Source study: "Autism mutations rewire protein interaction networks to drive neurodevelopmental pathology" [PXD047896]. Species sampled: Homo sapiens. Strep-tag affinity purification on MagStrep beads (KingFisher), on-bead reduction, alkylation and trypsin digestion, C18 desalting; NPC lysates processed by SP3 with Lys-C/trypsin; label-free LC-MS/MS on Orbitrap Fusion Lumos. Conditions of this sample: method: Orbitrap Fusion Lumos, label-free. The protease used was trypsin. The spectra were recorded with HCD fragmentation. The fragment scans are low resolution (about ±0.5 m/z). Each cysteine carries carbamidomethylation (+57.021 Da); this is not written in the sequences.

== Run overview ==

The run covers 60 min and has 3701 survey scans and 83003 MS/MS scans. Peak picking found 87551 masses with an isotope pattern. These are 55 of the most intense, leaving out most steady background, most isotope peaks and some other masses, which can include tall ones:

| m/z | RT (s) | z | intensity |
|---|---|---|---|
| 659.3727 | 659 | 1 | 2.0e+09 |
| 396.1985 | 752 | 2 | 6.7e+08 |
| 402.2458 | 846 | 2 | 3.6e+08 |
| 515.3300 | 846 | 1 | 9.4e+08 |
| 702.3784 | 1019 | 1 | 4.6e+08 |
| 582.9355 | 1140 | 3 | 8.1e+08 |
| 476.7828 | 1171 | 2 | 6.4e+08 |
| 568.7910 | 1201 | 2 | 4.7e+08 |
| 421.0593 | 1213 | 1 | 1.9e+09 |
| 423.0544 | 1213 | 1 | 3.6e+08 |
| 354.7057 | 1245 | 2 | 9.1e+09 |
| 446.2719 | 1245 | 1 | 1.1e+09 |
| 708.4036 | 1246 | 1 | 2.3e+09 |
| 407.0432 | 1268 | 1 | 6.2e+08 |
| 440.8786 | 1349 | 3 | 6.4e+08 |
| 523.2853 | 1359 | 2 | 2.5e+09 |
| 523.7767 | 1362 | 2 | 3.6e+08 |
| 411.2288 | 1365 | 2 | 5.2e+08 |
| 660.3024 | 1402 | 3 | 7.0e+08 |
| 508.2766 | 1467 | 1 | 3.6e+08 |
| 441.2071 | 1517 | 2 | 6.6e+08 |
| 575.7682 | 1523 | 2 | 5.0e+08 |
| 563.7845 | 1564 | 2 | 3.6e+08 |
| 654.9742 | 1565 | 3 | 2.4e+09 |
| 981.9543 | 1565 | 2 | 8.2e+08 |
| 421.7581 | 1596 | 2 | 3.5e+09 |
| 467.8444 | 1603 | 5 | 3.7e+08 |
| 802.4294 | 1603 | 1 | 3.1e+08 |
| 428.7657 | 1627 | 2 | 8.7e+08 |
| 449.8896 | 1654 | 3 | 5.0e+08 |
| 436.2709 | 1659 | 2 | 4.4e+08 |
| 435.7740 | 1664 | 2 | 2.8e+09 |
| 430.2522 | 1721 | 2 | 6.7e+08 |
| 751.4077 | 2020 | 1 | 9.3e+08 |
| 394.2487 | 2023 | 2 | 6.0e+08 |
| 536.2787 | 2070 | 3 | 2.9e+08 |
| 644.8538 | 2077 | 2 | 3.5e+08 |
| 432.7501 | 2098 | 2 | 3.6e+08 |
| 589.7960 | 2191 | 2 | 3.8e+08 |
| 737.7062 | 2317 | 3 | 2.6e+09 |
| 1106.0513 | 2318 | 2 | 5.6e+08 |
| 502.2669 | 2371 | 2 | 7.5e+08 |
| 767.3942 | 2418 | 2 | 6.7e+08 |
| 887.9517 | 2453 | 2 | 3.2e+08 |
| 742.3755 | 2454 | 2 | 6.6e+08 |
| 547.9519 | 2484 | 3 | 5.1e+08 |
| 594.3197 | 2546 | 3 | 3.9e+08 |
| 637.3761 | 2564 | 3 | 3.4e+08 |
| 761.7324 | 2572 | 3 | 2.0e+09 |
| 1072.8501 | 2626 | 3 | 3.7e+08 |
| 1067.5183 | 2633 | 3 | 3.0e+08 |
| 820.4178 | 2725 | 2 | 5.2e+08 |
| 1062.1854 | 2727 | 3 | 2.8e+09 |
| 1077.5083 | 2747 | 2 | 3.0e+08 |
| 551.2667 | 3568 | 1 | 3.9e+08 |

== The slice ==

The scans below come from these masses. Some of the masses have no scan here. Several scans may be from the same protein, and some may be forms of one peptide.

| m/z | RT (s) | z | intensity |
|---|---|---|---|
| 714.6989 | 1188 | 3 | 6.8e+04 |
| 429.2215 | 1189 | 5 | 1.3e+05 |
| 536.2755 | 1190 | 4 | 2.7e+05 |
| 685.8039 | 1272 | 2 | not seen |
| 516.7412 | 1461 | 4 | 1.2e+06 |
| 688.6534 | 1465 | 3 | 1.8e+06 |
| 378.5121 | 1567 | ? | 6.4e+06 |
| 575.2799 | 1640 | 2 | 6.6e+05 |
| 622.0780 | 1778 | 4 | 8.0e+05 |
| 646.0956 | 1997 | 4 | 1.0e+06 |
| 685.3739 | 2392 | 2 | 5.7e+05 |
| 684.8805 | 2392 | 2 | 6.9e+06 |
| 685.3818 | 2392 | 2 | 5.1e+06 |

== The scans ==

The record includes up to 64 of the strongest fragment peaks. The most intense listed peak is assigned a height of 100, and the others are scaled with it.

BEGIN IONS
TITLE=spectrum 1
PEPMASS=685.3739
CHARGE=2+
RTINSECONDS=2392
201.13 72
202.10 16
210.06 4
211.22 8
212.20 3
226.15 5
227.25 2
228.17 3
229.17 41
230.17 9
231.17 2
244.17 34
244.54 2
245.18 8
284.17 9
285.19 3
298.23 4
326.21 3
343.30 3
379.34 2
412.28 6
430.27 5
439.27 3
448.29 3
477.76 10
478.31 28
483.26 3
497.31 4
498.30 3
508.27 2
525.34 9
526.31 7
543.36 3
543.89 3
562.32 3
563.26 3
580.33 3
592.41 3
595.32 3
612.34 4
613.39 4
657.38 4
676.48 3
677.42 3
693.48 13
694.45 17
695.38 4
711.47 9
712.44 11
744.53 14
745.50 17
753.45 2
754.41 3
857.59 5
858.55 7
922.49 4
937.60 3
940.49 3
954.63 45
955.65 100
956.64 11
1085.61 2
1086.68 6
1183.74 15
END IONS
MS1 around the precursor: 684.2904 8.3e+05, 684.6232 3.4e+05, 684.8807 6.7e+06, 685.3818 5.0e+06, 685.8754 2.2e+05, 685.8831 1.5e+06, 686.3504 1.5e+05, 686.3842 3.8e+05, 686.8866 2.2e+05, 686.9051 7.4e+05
Interpretation: SVPMPLSN[Deamidated]ISVPK, 0.95
Source protein: Glucocorticoid-induced transcript 1 protein (GLCCI1, Q86VQ1)
Annotated peaks:
244.17 y2 +PK
343.30 y3 +V
430.27 y4 +S
543.36 y5 +I
745.50 y7 +SN[Deamidated]
858.55 y8 +L
955.65 y9 +P
478.31 y9 2+
1086.68 y10 +M
543.89 y10 2+
1183.74 y11 +P
592.41 y11 2+
284.17 b3 +SVP
712.44 b7
940.49 b9 +N[Deamidated]I
226.15 y2-H2O
326.21 y3-NH3
412.28 y4-H2O
525.34 y5-H2O
937.60 y9-H2O
694.45 b7-H2O
922.49 b9-H2O
676.48 parent-H2O 2+
695.38 b7-H2O isotope
956.64 y9 isotope

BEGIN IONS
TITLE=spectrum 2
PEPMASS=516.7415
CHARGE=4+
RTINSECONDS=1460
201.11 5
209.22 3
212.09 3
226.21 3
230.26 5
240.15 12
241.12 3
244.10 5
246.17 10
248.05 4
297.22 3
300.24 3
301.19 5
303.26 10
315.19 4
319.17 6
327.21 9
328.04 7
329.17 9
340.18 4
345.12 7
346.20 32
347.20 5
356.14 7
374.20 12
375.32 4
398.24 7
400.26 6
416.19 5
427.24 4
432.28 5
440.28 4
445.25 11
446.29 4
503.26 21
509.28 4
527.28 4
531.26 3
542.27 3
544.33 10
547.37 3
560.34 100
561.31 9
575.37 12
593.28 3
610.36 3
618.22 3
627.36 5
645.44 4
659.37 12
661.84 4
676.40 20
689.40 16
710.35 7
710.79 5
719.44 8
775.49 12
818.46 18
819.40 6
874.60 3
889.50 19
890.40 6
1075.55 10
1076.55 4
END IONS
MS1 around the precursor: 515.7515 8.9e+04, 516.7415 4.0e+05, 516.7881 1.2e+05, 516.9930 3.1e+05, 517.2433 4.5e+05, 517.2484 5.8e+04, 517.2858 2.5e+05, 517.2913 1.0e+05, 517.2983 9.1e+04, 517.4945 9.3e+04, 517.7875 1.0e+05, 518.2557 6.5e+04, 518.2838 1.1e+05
Interpretation: DKATQTPSCWAEEGAEKR, 0.99
Source protein: Glucocorticoid-induced transcript 1 protein (GLCCI1, Q86VQ1)
Annotated peaks:
303.26 y2 +KR
432.28 y3 +E
503.26 y4 +A
560.34 y5 +G
689.40 y6 +E
818.46 y7 +E
889.50 y8 +A
445.25 y8 2+
1075.55 y9 +W
618.22 y10 2+ +C
661.84 y11 2+ +S
710.35 y12 2+ +P
244.10 b2 +DK
315.19 b3 +A
416.19 b4 +T
544.33 b5 +Q
645.44 b6 +T
226.21 b2-H2O
297.22 b3-H2O
398.24 b4-H2O
527.28 b5-NH3
627.36 b6-H2O
561.31 y5 isotope
819.40 y7 isotope
890.40 y8 isotope
1076.55 y9 isotope

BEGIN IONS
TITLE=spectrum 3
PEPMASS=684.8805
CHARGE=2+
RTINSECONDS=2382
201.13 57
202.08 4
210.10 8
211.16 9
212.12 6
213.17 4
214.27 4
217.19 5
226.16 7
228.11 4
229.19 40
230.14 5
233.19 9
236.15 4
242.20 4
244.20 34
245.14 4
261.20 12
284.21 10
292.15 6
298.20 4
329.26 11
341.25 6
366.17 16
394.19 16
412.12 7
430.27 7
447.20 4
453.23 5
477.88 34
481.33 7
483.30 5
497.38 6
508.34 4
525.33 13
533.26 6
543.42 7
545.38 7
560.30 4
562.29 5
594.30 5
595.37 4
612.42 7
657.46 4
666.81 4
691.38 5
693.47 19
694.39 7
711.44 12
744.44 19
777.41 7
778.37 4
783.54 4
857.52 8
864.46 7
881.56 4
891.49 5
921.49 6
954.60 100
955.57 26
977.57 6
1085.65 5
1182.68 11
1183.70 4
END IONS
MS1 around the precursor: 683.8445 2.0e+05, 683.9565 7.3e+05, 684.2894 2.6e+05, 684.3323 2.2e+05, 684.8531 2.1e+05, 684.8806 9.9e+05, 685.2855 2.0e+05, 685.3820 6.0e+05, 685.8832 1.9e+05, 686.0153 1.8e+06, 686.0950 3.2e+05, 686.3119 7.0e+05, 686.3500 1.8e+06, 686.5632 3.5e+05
Relative to scan 1, the neutral mass is about 0.99 Da lighter. The peaks in common include scan 1's b3, y2, y4, y5 and y9 2+.
Interpretation: SVPMPLSNISVPK, 0.99
Source protein: Glucocorticoid-induced transcript 1 protein (GLCCI1, Q86VQ1)
Annotated peaks:
244.20 y2 +PK
430.27 y4 +SV
543.42 y5 +I
657.46 y6 +N
329.26 y6 2+
744.44 y7 +S
857.52 y8 +L
954.60 y9 +P
477.88 y9 2+
1085.65 y10 +M
1182.68 y11 +P
284.21 b3 +SVP
226.16 y2-H2O
525.33 y5-H2O
921.49 b9-H2O
955.57 y9 isotope
1183.70 y11 isotope

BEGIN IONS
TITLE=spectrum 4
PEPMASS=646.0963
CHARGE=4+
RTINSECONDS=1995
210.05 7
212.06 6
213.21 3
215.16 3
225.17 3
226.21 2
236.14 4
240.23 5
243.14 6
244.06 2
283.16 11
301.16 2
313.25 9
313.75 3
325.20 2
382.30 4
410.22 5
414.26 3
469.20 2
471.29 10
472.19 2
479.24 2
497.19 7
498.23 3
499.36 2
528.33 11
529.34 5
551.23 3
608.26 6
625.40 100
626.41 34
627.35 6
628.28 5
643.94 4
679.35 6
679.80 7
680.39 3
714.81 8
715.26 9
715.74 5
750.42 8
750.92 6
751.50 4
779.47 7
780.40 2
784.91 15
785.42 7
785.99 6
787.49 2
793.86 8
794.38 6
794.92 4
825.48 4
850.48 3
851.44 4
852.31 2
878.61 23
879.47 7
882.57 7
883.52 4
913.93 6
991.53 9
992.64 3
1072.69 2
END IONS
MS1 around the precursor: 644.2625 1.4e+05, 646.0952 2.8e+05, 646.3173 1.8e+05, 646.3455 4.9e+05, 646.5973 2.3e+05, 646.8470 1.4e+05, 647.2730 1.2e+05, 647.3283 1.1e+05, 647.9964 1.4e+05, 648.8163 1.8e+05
Interpretation: GSQHSPTRPPVAAAAASLGSLPGPGAAR, 0.99
Source protein: Glucocorticoid-induced transcript 1 protein (GLCCI1, Q86VQ1)
Annotated peaks:
471.29 y5
528.33 y6 +G
625.40 y7 +P
313.25 y7 2+
825.48 y9 +SL
882.57 y10 +G
410.22 b4
497.19 b5 +S
851.44 b8 +PTR
715.26 b15 2+
793.86 b17 2+ +AS
850.48 b18 2+ +L
479.24 b5-H2O
784.91 b17-H2O 2+
472.19 y5 isotope
498.23 b5 isotope
529.34 y6 isotope
626.41 y7 isotope
852.31 b8 isotope
883.52 y10 isotope

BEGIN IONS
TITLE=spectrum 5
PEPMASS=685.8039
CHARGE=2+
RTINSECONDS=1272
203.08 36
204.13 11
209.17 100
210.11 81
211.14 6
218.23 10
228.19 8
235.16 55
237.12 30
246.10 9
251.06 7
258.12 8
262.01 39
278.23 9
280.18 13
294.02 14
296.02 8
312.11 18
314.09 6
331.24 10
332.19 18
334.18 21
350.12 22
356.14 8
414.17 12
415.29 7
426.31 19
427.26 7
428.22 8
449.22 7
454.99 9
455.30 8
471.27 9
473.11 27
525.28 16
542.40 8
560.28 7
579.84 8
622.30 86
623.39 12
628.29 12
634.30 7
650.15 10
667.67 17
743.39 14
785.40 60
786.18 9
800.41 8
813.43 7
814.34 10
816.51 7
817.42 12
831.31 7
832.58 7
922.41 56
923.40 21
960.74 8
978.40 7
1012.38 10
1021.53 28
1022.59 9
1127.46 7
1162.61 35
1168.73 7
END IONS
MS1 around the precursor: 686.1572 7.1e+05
Interpretation: DPHVHYPSCMK, 0.99
Source protein: Glucocorticoid-induced transcript 1 protein (GLCCI1, Q86VQ1)
Annotated peaks:
278.23 y2 +MK
525.28 y4 +SC
622.30 y5 +P
785.40 y6 +Y
922.41 y7 +H
1021.53 y8 +V
579.84 y9 2+ +H
628.29 y10 2+ +P
350.12 b3 +DPH
449.22 b4 +V
332.19 b3-H2O
623.39 y5 isotope
923.40 y7 isotope
1022.59 y8 isotope

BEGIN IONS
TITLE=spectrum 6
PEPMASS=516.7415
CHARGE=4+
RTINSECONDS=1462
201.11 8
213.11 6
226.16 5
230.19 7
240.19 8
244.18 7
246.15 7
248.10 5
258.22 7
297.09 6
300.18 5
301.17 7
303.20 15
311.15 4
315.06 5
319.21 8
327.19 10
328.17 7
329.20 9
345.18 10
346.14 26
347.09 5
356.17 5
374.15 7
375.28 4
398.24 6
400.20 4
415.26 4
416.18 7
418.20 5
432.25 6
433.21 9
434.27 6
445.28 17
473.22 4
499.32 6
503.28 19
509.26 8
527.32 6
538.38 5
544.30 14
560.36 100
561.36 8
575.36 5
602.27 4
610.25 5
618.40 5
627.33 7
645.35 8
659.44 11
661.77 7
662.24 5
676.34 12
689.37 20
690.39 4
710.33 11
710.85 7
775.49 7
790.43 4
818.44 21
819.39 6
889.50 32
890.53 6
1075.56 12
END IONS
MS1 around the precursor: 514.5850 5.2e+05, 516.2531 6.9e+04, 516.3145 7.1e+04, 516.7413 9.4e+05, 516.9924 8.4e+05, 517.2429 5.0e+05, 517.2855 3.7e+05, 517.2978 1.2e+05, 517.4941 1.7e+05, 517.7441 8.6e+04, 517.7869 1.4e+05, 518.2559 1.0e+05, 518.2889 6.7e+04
Same precursor as scan 2 and at about the same time. Shared peaks include scan 2's y6, y7, y8, y8 2+, y9, y10 2+, y11 2+ and y12 2+.
Interpretation: DKATQTPSCWAEEGAEKR, 0.99
Source protein: Glucocorticoid-induced transcript 1 protein (GLCCI1, Q86VQ1)
Annotated peaks:
303.20 y2 +KR
432.25 y3 +E
503.28 y4 +A
560.36 y5 +G
689.37 y6 +E
345.18 y6 2+
818.44 y7 +E
889.50 y8 +A
445.28 y8 2+
1075.56 y9 +W
538.38 y9 2+
618.40 y10 2+ +C
661.77 y11 2+ +S
710.33 y12 2+ +P
244.18 b2 +DK
416.18 b4 +AT
544.30 b5 +Q
645.35 b6 +T
226.16 b2-H2O
398.24 b4-H2O
527.32 b5-NH3
627.33 b6-H2O
561.36 y5 isotope
690.39 y6 isotope
819.39 y7 isotope
890.53 y8 isotope

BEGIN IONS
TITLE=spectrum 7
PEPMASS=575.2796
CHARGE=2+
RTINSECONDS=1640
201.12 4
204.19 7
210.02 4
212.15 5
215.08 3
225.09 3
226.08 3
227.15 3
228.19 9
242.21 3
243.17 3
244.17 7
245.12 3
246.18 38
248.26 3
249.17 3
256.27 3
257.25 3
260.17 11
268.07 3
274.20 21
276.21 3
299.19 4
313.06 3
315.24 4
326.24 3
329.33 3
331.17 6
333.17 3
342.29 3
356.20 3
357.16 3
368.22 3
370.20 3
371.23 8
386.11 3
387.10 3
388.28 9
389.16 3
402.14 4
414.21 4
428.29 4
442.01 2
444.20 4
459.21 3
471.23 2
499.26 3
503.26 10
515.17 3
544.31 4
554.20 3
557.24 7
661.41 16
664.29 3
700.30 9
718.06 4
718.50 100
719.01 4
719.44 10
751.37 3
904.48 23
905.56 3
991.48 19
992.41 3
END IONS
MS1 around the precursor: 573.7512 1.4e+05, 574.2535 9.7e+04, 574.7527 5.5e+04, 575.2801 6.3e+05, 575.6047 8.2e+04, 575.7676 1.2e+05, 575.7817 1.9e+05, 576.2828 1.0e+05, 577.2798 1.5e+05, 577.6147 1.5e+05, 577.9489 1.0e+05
Interpretation: SASWGSADQLK, 0.99
Source protein: Glucocorticoid-induced transcript 1 protein (GLCCI1, Q86VQ1)
Annotated peaks:
260.17 y2 +LK
388.28 y3 +Q
503.26 y4 +D
661.41 y6 +SA
718.50 y7 +G
904.48 y8 +W
991.48 y9 +S
246.18 b3 +SAS
242.21 y2-H2O
371.23 y3-NH3
700.30 y7-H2O
228.19 b3-H2O
414.21 b4-H2O
471.23 b5-H2O
389.16 y3 isotope
905.56 y8 isotope
992.41 y9 isotope

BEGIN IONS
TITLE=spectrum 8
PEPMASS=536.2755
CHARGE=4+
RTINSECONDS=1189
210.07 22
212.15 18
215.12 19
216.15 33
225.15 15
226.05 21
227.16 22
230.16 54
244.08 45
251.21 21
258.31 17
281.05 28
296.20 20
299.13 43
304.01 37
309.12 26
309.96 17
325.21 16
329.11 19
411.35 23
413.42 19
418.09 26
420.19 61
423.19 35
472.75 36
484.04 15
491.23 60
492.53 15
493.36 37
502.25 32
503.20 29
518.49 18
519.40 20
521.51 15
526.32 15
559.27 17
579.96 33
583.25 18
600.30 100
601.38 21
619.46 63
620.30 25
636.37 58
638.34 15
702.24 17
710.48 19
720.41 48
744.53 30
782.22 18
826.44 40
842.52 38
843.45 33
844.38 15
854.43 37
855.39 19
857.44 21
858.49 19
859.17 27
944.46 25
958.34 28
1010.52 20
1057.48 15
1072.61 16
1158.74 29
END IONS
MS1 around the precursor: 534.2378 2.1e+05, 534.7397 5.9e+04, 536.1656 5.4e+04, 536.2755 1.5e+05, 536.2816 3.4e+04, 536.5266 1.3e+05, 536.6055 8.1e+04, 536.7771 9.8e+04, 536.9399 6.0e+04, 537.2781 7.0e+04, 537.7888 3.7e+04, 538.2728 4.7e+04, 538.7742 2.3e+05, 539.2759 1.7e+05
Interpretation: QSPLHGNHITISHTQATGSR, 0.99
Source protein: Glucocorticoid-induced transcript 1 protein (GLCCI1, Q86VQ1)
Annotated peaks:
420.19 y4
491.23 y5 +A
619.46 y6 +Q
720.41 y7 +T
857.44 y8 +H
944.46 y9 +S
472.75 y9 2+
1057.48 y10 +I
1158.74 y11 +T
579.96 y11 2+
636.37 y12 2+ +I
859.17 y16 2+
216.15 b2 +QS
600.30 b11 2+
826.44 b15 2+
296.20 b3-NH3

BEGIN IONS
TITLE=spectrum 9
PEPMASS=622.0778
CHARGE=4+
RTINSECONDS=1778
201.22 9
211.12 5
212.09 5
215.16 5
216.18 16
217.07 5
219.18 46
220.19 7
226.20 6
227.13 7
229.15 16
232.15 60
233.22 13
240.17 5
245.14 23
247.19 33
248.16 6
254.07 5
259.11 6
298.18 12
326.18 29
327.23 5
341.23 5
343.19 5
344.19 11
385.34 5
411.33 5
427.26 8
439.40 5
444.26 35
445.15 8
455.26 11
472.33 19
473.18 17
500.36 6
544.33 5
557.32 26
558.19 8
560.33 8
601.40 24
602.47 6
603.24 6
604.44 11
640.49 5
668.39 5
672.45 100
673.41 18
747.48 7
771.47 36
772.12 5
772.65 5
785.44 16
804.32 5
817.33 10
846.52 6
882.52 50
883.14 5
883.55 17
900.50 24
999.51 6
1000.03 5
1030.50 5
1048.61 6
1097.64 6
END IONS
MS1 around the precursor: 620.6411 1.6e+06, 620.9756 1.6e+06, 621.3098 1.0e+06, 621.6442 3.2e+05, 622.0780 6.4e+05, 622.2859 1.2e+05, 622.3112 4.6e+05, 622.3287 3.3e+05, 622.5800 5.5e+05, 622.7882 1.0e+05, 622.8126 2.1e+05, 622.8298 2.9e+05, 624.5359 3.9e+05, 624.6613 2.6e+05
Interpretation: VFIKENN[Deamidated]GKEEVSKPLDIPDGR, 0.80; alternatively VFIKEN[Deamidated]NGKEEVSKPLDIPDGR, 0.15
The doubt is over which residue is modified.
Source protein: Glucocorticoid-induced transcript 1 protein (GLCCI1, Q86VQ1)
Annotated peaks, assuming the first:
232.15 y2 +GR
444.26 y4 +PD
557.32 y5 +I
672.45 y6 +D
785.44 y7 +L
882.52 y8 +P
1097.64 y10 +SK
999.51 y18 2+
247.19 b2 +VF
846.52 b7
771.47 b21 3+
215.16 y2-NH3
427.26 y4-NH3
229.15 b2-H2O
219.18 a2
445.15 y4 isotope
558.19 y5 isotope
673.41 y6 isotope

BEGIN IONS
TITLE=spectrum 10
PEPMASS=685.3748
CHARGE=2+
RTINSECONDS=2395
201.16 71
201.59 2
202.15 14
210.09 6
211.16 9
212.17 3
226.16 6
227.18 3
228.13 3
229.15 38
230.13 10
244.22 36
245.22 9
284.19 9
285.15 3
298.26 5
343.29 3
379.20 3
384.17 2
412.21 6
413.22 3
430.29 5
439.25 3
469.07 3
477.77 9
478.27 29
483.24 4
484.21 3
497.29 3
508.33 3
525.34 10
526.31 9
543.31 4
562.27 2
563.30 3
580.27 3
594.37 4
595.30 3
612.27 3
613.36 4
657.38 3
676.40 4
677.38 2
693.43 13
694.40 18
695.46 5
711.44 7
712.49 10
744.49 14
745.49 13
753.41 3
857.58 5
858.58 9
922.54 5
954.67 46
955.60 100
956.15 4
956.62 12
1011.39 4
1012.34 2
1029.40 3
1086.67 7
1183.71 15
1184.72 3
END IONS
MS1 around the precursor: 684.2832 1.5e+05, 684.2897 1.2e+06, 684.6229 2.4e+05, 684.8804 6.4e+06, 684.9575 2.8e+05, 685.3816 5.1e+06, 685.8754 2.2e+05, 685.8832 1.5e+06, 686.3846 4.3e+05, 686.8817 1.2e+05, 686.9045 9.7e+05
The same precursor as scan 1 and at about the same time. Shared peaks include scan 1's y4, y5, y7, y8, y9, y9 2+, y10 and y11.
Interpretation: SVPMPLSN[Deamidated]ISVPK, 0.95
Source protein: Glucocorticoid-induced transcript 1 protein (GLCCI1, Q86VQ1)
Annotated peaks:
244.22 y2 +PK
343.29 y3 +V
430.29 y4 +S
543.31 y5 +I
745.49 y7 +SN[Deamidated]
858.58 y8 +L
955.60 y9 +P
478.27 y9 2+
1086.67 y10 +M
1183.71 y11 +P
284.19 b3 +SVP
712.49 b7
226.16 y2-H2O
525.34 y5-H2O
694.40 b7-H2O
922.54 b9-H2O
676.40 parent-H2O 2+
695.46 b7-H2O isotope
1184.72 y11 isotope

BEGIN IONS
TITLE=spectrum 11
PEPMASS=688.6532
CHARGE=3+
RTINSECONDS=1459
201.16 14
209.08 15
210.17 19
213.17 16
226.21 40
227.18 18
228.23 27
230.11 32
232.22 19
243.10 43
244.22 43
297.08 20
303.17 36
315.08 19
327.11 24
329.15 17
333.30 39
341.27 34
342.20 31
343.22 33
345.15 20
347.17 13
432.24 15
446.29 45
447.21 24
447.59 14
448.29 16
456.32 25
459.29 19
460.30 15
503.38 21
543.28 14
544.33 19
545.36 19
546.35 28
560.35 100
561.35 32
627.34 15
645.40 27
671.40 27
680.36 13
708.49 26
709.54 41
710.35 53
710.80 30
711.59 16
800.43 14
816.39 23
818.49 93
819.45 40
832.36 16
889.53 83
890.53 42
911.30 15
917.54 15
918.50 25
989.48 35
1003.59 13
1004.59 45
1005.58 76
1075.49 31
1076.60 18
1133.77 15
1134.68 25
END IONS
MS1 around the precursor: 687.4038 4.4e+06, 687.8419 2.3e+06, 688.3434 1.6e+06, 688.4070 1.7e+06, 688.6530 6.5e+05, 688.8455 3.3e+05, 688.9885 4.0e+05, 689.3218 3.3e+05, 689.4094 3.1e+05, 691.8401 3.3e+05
Same neutral mass as scan 2, at another charge and at about the same time. Shared peaks include scan 2's y2, y3, y4, y5, y7, y8, y9 and y12 2+.
Interpretation: DKATQTPSCWAEEGAEKR, 0.99
Source protein: Glucocorticoid-induced transcript 1 protein (GLCCI1, Q86VQ1)
Annotated peaks:
303.17 y2 +KR
432.24 y3 +E
503.38 y4 +A
560.35 y5 +G
818.49 y7 +EE
889.53 y8 +A
1075.49 y9 +W
710.35 y12 2+ +PSC
911.30 y16 2+
244.22 b2 +DK
315.08 b3 +A
544.33 b5 +TQ
645.40 b6 +T
989.48 b9 +PSC
543.28 y5-NH3
671.40 y6-H2O
800.43 y7-H2O
226.21 b2-H2O
627.34 b6-H2O
561.35 y5 isotope
819.45 y7 isotope
890.53 y8 isotope
1076.60 y9 isotope

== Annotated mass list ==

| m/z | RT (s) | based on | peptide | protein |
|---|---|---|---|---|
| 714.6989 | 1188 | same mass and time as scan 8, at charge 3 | QSPLHGNHITISHTQATGSR | GLCCI1 |
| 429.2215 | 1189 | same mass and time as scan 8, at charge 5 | QSPLHGNHITISHTQATGSR | GLCCI1 |
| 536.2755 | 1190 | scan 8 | QSPLHGNHITISHTQATGSR | GLCCI1 |
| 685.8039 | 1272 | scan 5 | DPHVHYPSCMK | GLCCI1 |
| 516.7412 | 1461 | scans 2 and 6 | DKATQTPSCWAEEGAEKR | GLCCI1 |
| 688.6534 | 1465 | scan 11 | DKATQTPSCWAEEGAEKR | GLCCI1 |
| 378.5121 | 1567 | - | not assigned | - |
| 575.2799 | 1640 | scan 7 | SASWGSADQLK | GLCCI1 |
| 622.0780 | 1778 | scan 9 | VFIKENN[Deamidated]GKEEVSKPLDIPDGR (site uncertain) | GLCCI1 |
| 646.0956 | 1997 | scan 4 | GSQHSPTRPPVAAAAASLGSLPGPGAAR | GLCCI1 |
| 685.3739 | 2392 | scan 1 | SVPMPLSN[Deamidated]ISVPK | GLCCI1 |
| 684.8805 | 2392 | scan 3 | SVPMPLSNISVPK | GLCCI1 |
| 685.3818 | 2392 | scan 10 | SVPMPLSN[Deamidated]ISVPK | GLCCI1 |

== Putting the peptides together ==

- Scans 1, 2, 3, 4, 5, 6, 7, 8, 9, 10 and 11: 7 peptides of Glucocorticoid-induced transcript 1 protein (GLCCI1, Q86VQ1). These scans cover residues 75-102, 188-216, 221-231, 257-289 and 309-330 of its 547 residues.